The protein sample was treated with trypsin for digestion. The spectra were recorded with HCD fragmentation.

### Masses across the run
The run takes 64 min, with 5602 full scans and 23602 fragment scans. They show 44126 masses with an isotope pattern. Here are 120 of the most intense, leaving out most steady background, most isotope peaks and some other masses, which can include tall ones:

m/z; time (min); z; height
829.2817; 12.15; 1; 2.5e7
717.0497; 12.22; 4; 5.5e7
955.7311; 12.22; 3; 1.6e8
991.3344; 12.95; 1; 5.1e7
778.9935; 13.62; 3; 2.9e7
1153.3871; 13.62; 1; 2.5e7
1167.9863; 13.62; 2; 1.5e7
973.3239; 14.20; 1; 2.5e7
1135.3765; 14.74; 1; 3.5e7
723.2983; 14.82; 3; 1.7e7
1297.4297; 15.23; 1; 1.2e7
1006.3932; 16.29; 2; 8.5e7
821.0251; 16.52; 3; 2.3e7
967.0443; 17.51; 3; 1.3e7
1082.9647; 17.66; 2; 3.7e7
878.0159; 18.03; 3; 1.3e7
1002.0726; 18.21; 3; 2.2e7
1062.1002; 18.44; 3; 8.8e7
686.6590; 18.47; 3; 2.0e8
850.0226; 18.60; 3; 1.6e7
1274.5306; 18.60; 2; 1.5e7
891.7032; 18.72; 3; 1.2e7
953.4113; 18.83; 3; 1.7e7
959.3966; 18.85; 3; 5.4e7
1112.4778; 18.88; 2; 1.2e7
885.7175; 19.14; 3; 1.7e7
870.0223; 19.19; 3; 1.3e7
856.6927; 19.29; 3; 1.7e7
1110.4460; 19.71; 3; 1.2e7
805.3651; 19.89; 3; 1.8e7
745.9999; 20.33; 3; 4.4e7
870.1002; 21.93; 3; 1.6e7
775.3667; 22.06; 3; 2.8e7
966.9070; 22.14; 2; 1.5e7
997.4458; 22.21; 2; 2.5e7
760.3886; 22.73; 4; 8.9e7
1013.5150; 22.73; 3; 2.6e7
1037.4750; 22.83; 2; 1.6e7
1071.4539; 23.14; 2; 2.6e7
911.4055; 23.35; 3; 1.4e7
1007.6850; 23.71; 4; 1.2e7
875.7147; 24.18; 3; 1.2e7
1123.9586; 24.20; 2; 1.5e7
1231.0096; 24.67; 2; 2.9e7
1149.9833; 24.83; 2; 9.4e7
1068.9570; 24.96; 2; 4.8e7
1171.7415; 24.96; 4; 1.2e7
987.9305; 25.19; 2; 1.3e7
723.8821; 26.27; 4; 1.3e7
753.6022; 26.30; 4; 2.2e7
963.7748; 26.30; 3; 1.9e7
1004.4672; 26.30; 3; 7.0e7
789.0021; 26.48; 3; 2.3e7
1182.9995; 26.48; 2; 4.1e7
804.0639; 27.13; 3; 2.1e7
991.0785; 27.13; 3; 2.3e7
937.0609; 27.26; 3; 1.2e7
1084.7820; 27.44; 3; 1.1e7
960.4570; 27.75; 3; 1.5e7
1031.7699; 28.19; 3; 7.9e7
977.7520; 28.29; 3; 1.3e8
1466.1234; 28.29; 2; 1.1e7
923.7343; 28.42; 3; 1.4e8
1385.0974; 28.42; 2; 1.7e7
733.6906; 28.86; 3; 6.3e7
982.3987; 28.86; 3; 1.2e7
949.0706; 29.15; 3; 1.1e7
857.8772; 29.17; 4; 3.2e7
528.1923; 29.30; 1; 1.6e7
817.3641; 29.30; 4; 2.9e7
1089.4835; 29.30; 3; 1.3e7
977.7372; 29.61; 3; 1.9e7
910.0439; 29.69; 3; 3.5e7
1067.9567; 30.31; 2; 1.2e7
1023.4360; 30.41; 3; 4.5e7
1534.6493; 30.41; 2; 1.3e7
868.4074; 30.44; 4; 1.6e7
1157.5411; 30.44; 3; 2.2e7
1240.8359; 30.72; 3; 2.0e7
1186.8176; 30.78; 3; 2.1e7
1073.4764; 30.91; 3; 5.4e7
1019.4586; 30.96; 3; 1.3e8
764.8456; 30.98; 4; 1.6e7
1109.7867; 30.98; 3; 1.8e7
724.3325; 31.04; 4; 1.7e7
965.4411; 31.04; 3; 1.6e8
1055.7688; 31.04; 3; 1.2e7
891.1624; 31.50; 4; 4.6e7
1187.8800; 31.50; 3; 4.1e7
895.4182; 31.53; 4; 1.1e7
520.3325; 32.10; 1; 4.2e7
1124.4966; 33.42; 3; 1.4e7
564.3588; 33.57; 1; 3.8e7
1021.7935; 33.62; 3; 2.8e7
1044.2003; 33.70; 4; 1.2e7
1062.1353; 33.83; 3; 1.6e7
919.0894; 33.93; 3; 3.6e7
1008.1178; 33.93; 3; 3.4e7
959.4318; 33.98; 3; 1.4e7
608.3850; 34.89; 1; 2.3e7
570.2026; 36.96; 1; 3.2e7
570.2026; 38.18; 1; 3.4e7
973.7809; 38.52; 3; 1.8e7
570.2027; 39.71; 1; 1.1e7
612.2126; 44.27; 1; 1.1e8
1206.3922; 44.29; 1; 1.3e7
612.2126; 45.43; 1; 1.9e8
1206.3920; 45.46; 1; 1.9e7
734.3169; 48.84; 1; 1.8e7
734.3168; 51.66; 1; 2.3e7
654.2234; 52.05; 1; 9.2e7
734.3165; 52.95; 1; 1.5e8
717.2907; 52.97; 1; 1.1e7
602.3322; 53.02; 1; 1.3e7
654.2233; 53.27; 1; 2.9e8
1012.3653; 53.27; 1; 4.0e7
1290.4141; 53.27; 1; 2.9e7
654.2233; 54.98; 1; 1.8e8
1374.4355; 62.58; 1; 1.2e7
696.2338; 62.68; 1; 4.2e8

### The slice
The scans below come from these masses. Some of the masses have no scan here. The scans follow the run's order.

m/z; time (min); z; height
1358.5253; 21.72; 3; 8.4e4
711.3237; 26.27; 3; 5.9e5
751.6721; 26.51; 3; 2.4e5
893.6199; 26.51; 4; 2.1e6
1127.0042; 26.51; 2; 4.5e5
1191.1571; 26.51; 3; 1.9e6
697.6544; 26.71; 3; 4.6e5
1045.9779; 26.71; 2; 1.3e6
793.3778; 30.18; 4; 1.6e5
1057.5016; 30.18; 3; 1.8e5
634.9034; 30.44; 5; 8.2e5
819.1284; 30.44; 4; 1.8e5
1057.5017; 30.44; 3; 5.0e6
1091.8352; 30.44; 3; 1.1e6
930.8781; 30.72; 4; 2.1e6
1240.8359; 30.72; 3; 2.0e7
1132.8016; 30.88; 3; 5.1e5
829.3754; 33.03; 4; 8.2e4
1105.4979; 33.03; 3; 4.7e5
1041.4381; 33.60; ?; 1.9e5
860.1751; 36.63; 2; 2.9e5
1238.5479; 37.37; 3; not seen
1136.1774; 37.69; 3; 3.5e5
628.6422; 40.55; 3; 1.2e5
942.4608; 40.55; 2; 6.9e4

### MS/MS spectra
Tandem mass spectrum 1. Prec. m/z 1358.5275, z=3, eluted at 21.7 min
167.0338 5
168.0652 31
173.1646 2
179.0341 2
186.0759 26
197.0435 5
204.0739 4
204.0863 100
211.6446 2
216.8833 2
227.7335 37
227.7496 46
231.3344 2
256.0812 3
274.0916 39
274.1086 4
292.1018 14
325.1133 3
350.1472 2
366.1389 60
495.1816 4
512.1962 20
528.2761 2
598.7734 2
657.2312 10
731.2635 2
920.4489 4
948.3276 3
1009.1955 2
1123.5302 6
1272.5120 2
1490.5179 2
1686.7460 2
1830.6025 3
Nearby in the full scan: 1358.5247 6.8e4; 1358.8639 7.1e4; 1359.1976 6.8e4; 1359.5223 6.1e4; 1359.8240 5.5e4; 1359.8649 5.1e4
Best hit: no reliable match

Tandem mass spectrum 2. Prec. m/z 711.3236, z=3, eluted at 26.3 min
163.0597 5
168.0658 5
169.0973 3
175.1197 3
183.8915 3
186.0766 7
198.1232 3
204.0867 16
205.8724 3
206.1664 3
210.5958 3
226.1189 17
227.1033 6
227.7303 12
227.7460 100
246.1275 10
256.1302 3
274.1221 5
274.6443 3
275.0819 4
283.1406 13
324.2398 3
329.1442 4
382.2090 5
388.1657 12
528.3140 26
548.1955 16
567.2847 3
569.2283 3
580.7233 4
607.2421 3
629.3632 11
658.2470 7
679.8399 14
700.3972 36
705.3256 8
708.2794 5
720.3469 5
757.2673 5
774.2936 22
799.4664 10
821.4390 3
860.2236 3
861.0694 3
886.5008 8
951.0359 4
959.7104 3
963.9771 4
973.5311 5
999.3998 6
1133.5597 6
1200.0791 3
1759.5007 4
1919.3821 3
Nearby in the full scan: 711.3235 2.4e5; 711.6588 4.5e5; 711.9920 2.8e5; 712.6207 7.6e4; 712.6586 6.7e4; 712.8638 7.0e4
Best hit: C(cam)LNC(cam)PEPQC(cam)SSVATPGQVK, probability 99%
Peak identities: 528.31 y5, 629.36 y6, 700.40 y7, 799.47 y8, 886.50 y9, 973.53 y10, 1133.56 y11, 567.28 y11++, 679.84 y13++, 274.12 b2, 388.17 b3, 548.20 b4, 774.29 b6, 999.40 b8, 757.27 b6-NH3, 246.13 a2, 705.33 parent-H2O+++, 198.12 internal-PQ-CO, 226.12 internal-PQ, 227.10 internal-PE, 256.13 internal-TPG, 275.08 internal-NC(cam), 283.14 internal-PGQ, 382.21 internal-PGQV

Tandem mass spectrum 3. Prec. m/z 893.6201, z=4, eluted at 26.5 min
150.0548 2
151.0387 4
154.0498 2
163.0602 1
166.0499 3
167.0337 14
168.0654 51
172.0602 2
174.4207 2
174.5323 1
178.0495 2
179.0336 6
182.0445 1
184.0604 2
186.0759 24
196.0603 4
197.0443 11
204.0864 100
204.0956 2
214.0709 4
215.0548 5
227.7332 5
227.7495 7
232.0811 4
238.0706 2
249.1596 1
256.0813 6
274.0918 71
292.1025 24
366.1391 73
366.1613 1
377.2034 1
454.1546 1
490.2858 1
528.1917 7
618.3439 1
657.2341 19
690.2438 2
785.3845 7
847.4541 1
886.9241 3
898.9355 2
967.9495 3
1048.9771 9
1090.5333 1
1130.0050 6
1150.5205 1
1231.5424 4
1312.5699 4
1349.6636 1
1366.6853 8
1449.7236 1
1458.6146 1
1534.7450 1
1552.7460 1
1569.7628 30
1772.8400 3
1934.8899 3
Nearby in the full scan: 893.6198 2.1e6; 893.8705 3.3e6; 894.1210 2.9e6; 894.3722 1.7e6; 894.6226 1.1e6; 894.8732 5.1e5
Best hit: YLN(HexNAc4Hex5NeuAc2)ETQQLTEK, probability 90%
Peak identities: 377.20 y3, 490.29 y4, 618.34 y5, 847.45 y7, 1090.53 y9, 249.16 a2, 168.07 oxonium HexNAc-2H2O, 186.08 oxonium HexNAc-H2O, 204.09 oxonium HexNAc, 274.09 oxonium NeuAc-H2O, 292.10 oxonium NeuAc, 366.14 oxonium HexHexNAc, 528.19 oxonium Hex2HexNAc, 657.23 oxonium HexHexNAcNeuAc, 785.38 Y1++, 886.92 Y2++, 967.95 Y3++, 1048.98 Y4++, 1130.01 Y5++, 1366.69 Y0, 1569.76 Y1, 1772.84 Y2, 1934.89 Y3

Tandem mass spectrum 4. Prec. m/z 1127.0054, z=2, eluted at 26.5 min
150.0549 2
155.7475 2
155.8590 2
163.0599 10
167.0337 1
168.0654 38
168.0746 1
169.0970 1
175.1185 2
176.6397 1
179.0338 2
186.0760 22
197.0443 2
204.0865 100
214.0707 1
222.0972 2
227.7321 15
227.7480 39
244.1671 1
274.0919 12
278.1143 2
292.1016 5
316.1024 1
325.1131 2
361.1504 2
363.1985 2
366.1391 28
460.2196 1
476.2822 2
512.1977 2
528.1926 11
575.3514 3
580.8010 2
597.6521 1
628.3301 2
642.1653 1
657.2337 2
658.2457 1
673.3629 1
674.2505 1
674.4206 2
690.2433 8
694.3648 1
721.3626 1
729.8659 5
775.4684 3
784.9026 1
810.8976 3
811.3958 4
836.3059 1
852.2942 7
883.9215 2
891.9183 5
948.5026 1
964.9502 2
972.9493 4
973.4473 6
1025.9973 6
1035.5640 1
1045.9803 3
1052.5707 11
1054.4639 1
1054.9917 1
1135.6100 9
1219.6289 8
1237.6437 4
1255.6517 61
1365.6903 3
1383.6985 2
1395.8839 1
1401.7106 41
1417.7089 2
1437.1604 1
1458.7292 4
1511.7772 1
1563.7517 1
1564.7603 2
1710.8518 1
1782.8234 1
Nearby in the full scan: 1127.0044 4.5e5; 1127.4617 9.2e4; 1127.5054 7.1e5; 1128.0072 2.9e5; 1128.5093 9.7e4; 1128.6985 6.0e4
Best hit: NYTVVLSTR plus an N-glycan near 1200 Da; its composition is open, probability 90%
Peak identities: 175.12 y1, 363.20 y3, 476.28 y4, 575.35 y5, 674.42 y6, 775.47 y7, 278.11 b2, 361.15 b3-H2O, 460.22 b4-H2O, 168.07 oxonium HexNAc-2H2O, 186.08 oxonium HexNAc-H2O, 204.09 oxonium HexNAc, 366.14 oxonium HexHexNAc, 512.20 oxonium HexHexNAcFuc, 528.19 oxonium Hex2HexNAc, 628.33 Y1++, 729.87 Y2++, 810.90 Y3++, 891.92 Y4++, 972.95 Y5++, 1052.57 Y0, 1255.65 Y1, 1401.71 Y1+Fuc, 1458.73 Y2, 1782.82 Y4, 811.40 Y3++ isotope, 973.45 Y5++ isotope

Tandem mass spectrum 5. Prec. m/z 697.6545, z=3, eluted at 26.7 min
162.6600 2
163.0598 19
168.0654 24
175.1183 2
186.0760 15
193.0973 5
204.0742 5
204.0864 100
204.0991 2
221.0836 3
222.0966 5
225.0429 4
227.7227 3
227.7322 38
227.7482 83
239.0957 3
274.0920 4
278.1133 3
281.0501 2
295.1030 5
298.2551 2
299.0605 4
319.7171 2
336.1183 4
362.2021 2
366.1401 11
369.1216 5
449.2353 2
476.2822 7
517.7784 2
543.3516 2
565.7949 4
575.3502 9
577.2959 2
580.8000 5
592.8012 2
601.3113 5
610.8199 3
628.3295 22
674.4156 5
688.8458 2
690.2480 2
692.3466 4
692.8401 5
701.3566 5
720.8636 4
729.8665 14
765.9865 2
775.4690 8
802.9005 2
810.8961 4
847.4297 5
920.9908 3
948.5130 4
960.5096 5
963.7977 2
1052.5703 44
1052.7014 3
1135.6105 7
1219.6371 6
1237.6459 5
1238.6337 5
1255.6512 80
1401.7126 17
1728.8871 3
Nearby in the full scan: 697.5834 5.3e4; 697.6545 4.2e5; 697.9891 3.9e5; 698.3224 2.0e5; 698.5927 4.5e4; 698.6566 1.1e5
Best hit: N(HexNAc2Hex3Fuc1)YTVVLSTR, probability 90%
Peak identities: 175.12 y1, 476.28 y4, 575.35 y5, 674.42 y6, 775.47 y7, 278.11 b2, 577.30 b5, 168.07 oxonium HexNAc-2H2O, 186.08 oxonium HexNAc-H2O, 204.09 oxonium HexNAc, 366.14 oxonium HexHexNAc, 628.33 Y1++, 701.36 Y1+Fuc++, 729.87 Y2++, 802.90 Y2+Fuc++, 810.90 Y3++, 1052.57 Y0, 1255.65 Y1, 1401.71 Y1+Fuc

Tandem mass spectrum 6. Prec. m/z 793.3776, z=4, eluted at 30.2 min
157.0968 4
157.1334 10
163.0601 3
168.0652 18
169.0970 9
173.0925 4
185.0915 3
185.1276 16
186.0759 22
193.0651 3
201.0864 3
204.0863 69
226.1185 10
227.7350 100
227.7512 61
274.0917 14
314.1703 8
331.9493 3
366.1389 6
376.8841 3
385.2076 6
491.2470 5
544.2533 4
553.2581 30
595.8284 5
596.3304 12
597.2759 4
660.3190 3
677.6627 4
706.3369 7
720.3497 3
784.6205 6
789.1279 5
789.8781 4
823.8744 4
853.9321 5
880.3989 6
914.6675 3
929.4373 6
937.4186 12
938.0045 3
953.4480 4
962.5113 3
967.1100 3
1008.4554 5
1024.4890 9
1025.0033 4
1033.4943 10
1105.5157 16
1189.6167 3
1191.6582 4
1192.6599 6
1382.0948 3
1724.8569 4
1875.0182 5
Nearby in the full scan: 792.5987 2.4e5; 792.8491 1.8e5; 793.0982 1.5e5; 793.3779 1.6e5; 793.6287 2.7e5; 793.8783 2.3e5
Best hit: LAEAPSC(cam)SVSISHVGPIADSSPAGSSSQSQEK, probability 90%
Peak identities: 491.25 y4, 706.34 y6, 880.40 y8, 937.42 y9, 1008.46 y10, 1105.52 y11, 553.26 y11++, 929.44 y28+++, 185.13 b2, 314.17 b3, 385.21 b4, 1033.49 b21++, 544.25 y11-H2O++, 1024.49 b21-H2O++, 157.13 a2, 789.13 parent-NH3++++, 226.12 internal-PAG

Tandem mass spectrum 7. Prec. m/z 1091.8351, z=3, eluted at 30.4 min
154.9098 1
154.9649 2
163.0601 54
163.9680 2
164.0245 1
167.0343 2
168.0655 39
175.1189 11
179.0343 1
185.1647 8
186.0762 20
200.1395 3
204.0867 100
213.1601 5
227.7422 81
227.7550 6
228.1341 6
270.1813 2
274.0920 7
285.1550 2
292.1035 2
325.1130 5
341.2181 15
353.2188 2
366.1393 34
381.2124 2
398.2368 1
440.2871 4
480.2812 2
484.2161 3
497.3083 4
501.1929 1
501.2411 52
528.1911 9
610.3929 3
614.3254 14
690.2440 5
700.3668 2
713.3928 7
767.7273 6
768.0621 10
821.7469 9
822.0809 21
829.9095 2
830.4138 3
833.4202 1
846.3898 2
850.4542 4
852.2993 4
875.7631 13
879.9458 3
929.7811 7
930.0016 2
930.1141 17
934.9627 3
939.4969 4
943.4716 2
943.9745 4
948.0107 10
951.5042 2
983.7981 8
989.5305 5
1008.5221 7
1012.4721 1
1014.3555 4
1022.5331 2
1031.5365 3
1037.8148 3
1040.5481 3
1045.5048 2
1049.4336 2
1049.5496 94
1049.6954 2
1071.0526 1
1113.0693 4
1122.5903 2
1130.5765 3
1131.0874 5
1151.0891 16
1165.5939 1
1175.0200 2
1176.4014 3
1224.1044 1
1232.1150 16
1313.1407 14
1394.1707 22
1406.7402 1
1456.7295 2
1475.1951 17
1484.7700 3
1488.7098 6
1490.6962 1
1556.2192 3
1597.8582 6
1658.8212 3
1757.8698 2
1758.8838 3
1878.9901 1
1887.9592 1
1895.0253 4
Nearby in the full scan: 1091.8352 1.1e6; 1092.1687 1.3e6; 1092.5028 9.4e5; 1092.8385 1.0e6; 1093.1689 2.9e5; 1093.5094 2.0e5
Best hit: LVQVGIYNGTHVIPNDR carrying about 1378 Da of N-glycan of unsettled composition, probability 90%
Peak identities: 175.12 y1, 501.24 y4, 614.33 y5, 713.39 y6, 850.45 y7, 951.50 y8, 1008.52 y9, 213.16 b2, 341.22 b3, 440.29 b4, 497.31 b5, 610.39 b6, 484.22 y4-NH3, 833.42 y7-NH3, 480.28 b5-NH3, 1165.59 b11-NH3, 185.16 a2, 168.07 oxonium HexNAc-2H2O, 186.08 oxonium HexNAc-H2O, 204.09 oxonium HexNAc, 366.14 oxonium HexHexNAc, 528.19 oxonium Hex2HexNAc, 767.73 Y2+++, 821.75 Y3+++, 875.76 Y4+++, 929.78 Y5+++, 948.01 Y0++, 1049.55 Y1++, 1151.09 Y2++, 1232.12 Y3++, 1313.14 Y4++, 1394.17 Y5++, 1895.03 Y0, 200.14 internal-VQ-CO, 228.13 internal-VQ, 270.18 internal-VGI, 285.16 internal-QVG, 398.24 internal-QVGI, 768.06 Y2+++ isotope, 822.08 Y3+++ isotope, 930.11 Y5+++ isotope

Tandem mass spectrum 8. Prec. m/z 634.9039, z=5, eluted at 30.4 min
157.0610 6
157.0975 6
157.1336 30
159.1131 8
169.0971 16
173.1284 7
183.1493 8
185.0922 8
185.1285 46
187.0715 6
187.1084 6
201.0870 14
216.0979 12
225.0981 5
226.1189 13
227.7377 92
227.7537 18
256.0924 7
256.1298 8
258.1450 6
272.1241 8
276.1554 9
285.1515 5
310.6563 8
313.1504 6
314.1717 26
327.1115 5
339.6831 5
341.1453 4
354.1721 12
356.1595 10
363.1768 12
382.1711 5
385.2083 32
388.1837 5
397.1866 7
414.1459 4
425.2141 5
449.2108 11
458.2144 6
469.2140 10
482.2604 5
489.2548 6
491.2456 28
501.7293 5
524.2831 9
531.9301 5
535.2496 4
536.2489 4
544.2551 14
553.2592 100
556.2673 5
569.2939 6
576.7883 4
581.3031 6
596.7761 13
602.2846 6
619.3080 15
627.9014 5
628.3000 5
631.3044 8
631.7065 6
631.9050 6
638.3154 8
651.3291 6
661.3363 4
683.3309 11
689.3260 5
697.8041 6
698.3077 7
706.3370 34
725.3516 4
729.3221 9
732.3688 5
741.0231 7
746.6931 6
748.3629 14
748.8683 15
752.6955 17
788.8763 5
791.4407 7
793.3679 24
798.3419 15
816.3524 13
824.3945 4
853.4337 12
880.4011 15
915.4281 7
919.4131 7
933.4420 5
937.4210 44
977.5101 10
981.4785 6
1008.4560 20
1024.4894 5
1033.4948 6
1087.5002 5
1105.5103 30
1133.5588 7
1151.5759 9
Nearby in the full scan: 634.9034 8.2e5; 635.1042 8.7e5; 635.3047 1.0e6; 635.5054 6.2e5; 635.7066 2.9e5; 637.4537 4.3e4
Same neutral mass as scan 6, at another charge and at about the same time. The peaks in common include that scan's b21++, y4, y6, y8, y9, y10, y11 and y11++.
Best hit: LAEAPSC(cam)SVSISHVGPIADSSPAGSSSQSQEK, probability 99%
Peak identities: 276.16 y2, 491.25 y4, 619.31 y5, 706.34 y6, 793.37 y7, 397.19 y7++, 880.40 y8, 937.42 y9, 469.21 y9++, 1008.46 y10, 1105.51 y11, 553.26 y11++, 596.78 y12++, 697.80 y14++, 752.70 y23+++, 185.13 b2, 314.17 b3, 385.21 b4, 482.26 b5, 569.29 b6, 729.32 b7, 816.35 b8, 915.43 b9, 748.36 b15++, 853.43 b17++, 1033.49 b21++, 258.15 y2-H2O, 388.18 y7-H2O++, 919.41 y9-H2O, 1087.50 y11-H2O, 544.26 y11-H2O++, 798.34 b8-H2O, 1024.49 b21-H2O++, 157.13 a2, 631.30 parent-H2O^5, 157.10 internal-VG, 159.11 internal-SV-CO, 169.10 internal-AP, 185.09 internal-PS, 187.07 internal-AD, 187.11 internal-SV, 201.09 internal-AE, 216.10 internal-SQ, 225.10 internal-SH, 226.12 internal-PAG, 256.13 internal-APS, 272.12 internal-AEA, 313.15 internal-SPAG, 425.21 internal-SISH, 698.31 y14++ isotope, 748.87 b15++ isotope

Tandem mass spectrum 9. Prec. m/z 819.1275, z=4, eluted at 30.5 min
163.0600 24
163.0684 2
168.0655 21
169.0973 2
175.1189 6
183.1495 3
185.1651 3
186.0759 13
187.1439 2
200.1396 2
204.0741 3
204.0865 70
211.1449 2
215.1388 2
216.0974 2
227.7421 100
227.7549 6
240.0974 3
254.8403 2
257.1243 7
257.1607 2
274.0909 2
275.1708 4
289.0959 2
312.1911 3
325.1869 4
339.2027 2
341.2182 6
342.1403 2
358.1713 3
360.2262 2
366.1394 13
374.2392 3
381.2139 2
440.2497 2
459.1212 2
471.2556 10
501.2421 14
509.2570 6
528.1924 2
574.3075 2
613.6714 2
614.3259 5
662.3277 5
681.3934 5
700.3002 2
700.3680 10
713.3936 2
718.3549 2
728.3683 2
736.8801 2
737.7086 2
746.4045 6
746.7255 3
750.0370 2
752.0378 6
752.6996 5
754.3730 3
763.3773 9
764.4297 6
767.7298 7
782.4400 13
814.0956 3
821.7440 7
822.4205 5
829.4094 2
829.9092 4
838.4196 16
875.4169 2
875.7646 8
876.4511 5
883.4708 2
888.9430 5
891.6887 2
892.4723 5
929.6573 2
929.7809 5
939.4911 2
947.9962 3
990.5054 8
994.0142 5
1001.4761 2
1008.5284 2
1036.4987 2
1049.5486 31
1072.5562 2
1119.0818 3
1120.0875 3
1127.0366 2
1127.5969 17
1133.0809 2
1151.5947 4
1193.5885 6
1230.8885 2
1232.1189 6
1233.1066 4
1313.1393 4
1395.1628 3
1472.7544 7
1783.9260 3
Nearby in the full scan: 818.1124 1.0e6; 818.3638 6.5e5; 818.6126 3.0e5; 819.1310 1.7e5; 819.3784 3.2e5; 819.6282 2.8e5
Best hit: LVQVGIYN(HexNAc2Hex6)GTHVIPNDR, probability 90%
Peak identities: 175.12 y1, 501.24 y4, 614.33 y5, 713.39 y6, 1008.53 y9, 728.37 y13++, 341.22 b3, 990.51 y9-H2O, 185.17 a2, 168.07 oxonium HexNAc-2H2O, 186.08 oxonium HexNAc-H2O, 204.09 oxonium HexNAc, 366.14 oxonium HexHexNAc, 528.19 oxonium Hex2HexNAc, 767.73 Y2+++, 821.74 Y3+++, 875.76 Y4+++, 929.78 Y5+++, 1049.55 Y1++, 1232.12 Y3++, 1313.14 Y4++, 325.19 internal-IPN

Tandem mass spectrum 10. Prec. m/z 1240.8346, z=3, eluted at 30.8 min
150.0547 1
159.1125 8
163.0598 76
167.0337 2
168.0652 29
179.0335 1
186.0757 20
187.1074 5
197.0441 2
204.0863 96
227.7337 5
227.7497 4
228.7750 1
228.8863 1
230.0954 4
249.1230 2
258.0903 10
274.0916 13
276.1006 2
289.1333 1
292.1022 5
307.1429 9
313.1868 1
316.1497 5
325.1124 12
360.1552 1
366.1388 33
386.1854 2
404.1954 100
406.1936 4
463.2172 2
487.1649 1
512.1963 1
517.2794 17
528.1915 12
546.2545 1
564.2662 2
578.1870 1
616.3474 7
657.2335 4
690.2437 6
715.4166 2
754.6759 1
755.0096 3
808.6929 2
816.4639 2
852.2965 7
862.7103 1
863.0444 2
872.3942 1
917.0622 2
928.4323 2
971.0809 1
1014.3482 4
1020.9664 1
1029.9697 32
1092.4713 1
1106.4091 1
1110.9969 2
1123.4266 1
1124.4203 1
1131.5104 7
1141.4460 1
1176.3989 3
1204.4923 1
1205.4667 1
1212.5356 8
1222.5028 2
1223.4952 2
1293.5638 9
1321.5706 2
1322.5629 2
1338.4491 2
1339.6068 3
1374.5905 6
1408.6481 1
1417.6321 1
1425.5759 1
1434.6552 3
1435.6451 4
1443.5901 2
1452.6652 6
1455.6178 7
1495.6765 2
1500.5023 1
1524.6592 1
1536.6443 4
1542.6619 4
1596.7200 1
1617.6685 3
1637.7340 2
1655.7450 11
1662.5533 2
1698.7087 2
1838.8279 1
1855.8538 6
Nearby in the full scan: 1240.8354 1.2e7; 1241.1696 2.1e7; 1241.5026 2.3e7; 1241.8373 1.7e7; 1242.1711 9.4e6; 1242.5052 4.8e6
Best hit: SVEFTSC(cam)NDTVVIPC(cam)K plus an N-glycan near 1865 Da; its composition is open, probability 90%
Peak identities: 307.14 y2, 404.20 y3, 517.28 y4, 616.35 y5, 715.42 y6, 816.46 y7, 187.11 b2, 316.15 b3, 463.22 b4, 564.27 b5, 1141.45 b10, 1452.67 b13, 289.13 y2-H2O, 386.19 y3-H2O, 546.25 b5-H2O, 1123.43 b10-H2O, 1124.42 b10-NH3, 1222.50 b11-H2O, 1223.50 b11-NH3, 1321.57 b12-H2O, 1322.56 b12-NH3, 1434.66 b13-H2O, 1435.65 b13-NH3, 159.11 a2, 168.07 oxonium HexNAc-2H2O, 186.08 oxonium HexNAc-H2O, 204.09 oxonium HexNAc, 366.14 oxonium HexHexNAc, 528.19 oxonium Hex2HexNAc, 754.68 Y2+++, 808.69 Y3+++, 862.71 Y4+++, 928.43 Y0++, 1029.97 Y1++, 1131.51 Y2++, 1212.54 Y3++, 1293.56 Y4++, 1374.59 Y5++, 1855.85 Y0, 230.10 internal-PC(cam)-CO, 249.12 internal-FT, 258.09 internal-PC(cam), 755.01 Y2+++ isotope, 863.04 Y4+++ isotope

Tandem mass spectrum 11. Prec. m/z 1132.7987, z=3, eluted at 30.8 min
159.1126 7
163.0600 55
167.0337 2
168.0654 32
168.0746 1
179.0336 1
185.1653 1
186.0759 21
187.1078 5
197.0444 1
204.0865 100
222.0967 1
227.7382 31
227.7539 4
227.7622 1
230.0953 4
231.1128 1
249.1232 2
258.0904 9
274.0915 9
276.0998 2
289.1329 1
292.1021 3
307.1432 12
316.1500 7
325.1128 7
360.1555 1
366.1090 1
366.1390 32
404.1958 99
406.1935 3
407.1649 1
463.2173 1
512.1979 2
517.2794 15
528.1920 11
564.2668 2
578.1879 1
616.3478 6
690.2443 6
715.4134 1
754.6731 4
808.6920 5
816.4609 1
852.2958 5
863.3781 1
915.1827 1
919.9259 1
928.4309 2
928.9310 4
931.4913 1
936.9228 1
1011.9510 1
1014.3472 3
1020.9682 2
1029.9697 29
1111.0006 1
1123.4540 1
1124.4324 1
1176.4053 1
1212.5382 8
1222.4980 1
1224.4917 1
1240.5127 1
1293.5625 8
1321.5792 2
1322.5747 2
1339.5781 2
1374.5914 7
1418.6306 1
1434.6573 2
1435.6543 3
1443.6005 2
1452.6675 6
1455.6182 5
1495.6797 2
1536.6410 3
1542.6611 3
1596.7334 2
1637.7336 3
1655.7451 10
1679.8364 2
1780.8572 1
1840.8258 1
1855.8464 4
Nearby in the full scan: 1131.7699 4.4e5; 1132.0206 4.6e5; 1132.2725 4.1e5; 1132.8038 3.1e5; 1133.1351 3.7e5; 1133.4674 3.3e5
Best hit: SVEFTSC(cam)NDTVVIPC(cam)K, glycosylated (about 1541 Da of glycan, composition uncertain), probability 90%
Peak identities: 307.14 y2, 404.20 y3, 517.28 y4, 616.35 y5, 715.41 y6, 816.46 y7, 931.49 y8, 187.11 b2, 316.15 b3, 463.22 b4, 564.27 b5, 1240.51 b11, 1339.58 b12, 1452.67 b13, 289.13 y2-H2O, 1222.50 b11-H2O, 1321.58 b12-H2O, 1434.66 b13-H2O, 159.11 a2, 168.07 oxonium HexNAc-2H2O, 186.08 oxonium HexNAc-H2O, 204.09 oxonium HexNAc, 366.14 oxonium HexHexNAc, 528.19 oxonium Hex2HexNAc, 754.67 Y2+++, 808.69 Y3+++, 928.43 Y0++, 1029.97 Y1++, 1212.54 Y3++, 1293.56 Y4++, 1374.59 Y5++, 1855.85 Y0, 230.10 internal-PC(cam)-CO, 231.11 internal-FT-H2O, 249.12 internal-FT, 258.09 internal-PC(cam), 928.93 Y0++ isotope, 1322.57 b12-H2O isotope, 1435.65 b13-H2O isotope

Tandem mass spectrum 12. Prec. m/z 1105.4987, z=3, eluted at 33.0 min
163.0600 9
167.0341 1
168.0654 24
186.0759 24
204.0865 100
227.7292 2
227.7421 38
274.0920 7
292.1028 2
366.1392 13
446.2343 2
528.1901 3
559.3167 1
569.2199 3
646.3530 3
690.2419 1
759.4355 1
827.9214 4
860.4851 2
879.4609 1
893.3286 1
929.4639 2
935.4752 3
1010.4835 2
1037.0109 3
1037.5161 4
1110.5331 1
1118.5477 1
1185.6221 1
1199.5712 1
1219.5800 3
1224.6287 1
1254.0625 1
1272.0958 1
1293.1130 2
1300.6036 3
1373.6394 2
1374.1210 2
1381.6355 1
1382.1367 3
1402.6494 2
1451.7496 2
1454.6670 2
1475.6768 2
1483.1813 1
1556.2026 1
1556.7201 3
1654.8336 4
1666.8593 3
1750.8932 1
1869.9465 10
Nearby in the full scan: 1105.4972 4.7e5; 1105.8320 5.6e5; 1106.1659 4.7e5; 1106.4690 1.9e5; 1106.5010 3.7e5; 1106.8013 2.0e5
Best hit: LSLSENYTLSINNAK, glycosylated (about 1648 Da of glycan, composition uncertain), probability 90%
Peak identities: 446.23 y4, 559.32 y5, 646.35 y6, 759.44 y7, 860.49 y8, 168.07 oxonium HexNAc-2H2O, 186.08 oxonium HexNAc-H2O, 204.09 oxonium HexNAc, 366.14 oxonium HexHexNAc, 528.19 oxonium Hex2HexNAc, 935.48 Y1++, 1037.01 Y2++, 1666.86 Y0, 1869.95 Y1, 1037.52 Y2++ isotope

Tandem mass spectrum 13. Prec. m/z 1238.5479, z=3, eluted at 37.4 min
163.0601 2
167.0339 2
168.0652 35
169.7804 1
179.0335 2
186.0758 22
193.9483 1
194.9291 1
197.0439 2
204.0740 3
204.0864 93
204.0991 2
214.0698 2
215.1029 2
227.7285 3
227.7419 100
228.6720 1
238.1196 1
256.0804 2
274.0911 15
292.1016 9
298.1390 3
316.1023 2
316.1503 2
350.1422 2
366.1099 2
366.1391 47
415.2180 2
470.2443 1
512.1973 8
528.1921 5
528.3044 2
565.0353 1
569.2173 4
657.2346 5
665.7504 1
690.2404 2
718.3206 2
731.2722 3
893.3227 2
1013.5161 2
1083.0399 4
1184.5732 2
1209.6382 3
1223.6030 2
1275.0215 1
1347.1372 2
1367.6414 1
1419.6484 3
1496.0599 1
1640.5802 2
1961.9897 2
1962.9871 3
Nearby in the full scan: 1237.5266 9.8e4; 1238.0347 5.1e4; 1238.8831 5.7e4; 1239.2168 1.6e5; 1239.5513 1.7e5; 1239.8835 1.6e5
Best hit: DVTVIEGEVATISC(cam)QVNK plus an N-glycan near 1752 Da; its composition is open, probability 90%
Peak identities: 215.10 b2, 316.15 b3, 415.22 b4, 528.30 b5, 1013.52 b10, 718.32 y6-NH3, 298.14 b3-H2O, 1209.64 b12-H2O, 168.07 oxonium HexNAc-2H2O, 186.08 oxonium HexNAc-H2O, 204.09 oxonium HexNAc, 274.09 oxonium NeuAc-H2O, 292.10 oxonium NeuAc, 366.14 oxonium HexHexNAc, 528.19 oxonium Hex2HexNAc, 657.23 oxonium HexHexNAcNeuAc, 1083.04 Y1++, 1184.57 Y2++, 1961.99 Y0, 1962.99 Y0 isotope

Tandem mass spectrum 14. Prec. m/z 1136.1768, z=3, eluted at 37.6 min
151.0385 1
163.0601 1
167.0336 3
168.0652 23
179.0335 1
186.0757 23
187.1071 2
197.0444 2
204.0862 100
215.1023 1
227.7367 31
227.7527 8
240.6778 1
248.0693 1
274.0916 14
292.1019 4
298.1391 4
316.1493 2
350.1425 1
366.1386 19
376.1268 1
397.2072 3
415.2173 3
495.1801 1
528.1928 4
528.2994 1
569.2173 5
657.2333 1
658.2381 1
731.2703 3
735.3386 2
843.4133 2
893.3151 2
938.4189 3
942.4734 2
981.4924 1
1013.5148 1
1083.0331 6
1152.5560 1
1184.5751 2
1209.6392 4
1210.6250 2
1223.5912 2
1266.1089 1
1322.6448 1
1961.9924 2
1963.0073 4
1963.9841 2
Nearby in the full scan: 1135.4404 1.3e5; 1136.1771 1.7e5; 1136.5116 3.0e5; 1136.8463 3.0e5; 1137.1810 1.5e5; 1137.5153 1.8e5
Best hit: DVTVIEGEVATISC(cam)QVNK with an N-glycan of about 1445 Da, composition not settled, probability 90%
Peak identities: 735.34 y6, 215.10 b2, 316.15 b3, 415.22 b4, 528.30 b5, 843.41 b8, 942.47 b9, 1013.51 b10, 298.14 b3-H2O, 397.21 b4-H2O, 1209.64 b12-H2O, 187.11 a2, 168.07 oxonium HexNAc-2H2O, 186.08 oxonium HexNAc-H2O, 204.09 oxonium HexNAc, 366.14 oxonium HexHexNAc, 528.19 oxonium Hex2HexNAc, 981.49 Y0++, 1083.03 Y1++, 1184.58 Y2++, 1961.99 Y0, 248.07 internal-SC(cam), 376.13 internal-SC(cam)Q, 1963.01 Y0 isotope

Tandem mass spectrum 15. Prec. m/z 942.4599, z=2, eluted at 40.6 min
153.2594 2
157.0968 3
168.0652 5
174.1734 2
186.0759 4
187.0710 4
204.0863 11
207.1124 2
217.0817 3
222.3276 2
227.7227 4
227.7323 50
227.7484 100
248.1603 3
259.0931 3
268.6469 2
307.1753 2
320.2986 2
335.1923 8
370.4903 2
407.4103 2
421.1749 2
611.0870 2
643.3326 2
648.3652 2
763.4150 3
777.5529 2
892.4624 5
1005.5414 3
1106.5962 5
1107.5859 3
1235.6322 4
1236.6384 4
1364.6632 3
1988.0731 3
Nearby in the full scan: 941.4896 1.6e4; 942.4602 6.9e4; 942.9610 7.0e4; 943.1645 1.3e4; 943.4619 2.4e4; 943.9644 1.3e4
Best hit: VGESFEETLEETVVSTK, probability 90%
Peak identities: 248.16 y2, 335.19 y3, 763.42 y7, 892.46 y8, 1005.54 y9, 1106.60 y10, 1235.63 y11, 1364.66 y12, 157.10 b2, 1236.64 y11 isotope

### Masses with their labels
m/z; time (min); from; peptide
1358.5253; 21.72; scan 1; unlabelled
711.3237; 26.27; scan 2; C(cam)LNC(cam)PEPQC(cam)SSVATPGQVK
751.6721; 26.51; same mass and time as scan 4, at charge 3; NYTVVLSTR plus an N-glycan near 1200 Da; its composition is open
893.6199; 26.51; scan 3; YLN(HexNAc4Hex5NeuAc2)ETQQLTEK
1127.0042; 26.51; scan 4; NYTVVLSTR carrying about 1200 Da of N-glycan of unsettled composition
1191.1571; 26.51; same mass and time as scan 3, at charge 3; YLN(HexNAc4Hex5NeuAc2)ETQQLTEK
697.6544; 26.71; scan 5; N(HexNAc2Hex3Fuc1)YTVVLSTR
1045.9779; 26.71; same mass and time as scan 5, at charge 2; N(HexNAc2Hex3Fuc1)YTVVLSTR
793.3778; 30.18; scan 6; LAEAPSC(cam)SVSISHVGPIADSSPAGSSSQSQEK
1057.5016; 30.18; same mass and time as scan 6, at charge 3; LAEAPSC(cam)SVSISHVGPIADSSPAGSSSQSQEK
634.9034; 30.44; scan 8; LAEAPSC(cam)SVSISHVGPIADSSPAGSSSQSQEK
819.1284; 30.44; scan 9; LVQVGIYN(HexNAc2Hex6)GTHVIPNDR
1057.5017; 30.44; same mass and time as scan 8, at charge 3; LAEAPSC(cam)SVSISHVGPIADSSPAGSSSQSQEK
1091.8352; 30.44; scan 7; LVQVGIYNGTHVIPNDR carrying about 1378 Da of N-glycan of unsettled composition
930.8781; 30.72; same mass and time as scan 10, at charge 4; SVEFTSC(cam)NDTVVIPC(cam)K carrying about 1865 Da of N-glycan of unsettled composition
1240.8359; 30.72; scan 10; SVEFTSC(cam)NDTVVIPC(cam)K with an N-glycan of about 1865 Da, composition not settled
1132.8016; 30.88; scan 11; SVEFTSC(cam)NDTVVIPC(cam)K plus an N-glycan near 1541 Da; its composition is open
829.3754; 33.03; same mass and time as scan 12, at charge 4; LSLSENYTLSINNAK carrying about 1648 Da of N-glycan of unsettled composition
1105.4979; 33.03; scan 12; LSLSENYTLSINNAK, glycosylated (about 1648 Da of glycan, composition uncertain)
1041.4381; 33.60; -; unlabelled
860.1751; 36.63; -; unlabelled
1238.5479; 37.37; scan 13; DVTVIEGEVATISC(cam)QVNK plus an N-glycan near 1752 Da; its composition is open
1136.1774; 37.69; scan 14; DVTVIEGEVATISC(cam)QVNK with an N-glycan of about 1445 Da, composition not settled
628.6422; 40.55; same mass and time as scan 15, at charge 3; VGESFEETLEETVVSTK
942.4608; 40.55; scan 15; VGESFEETLEETVVSTK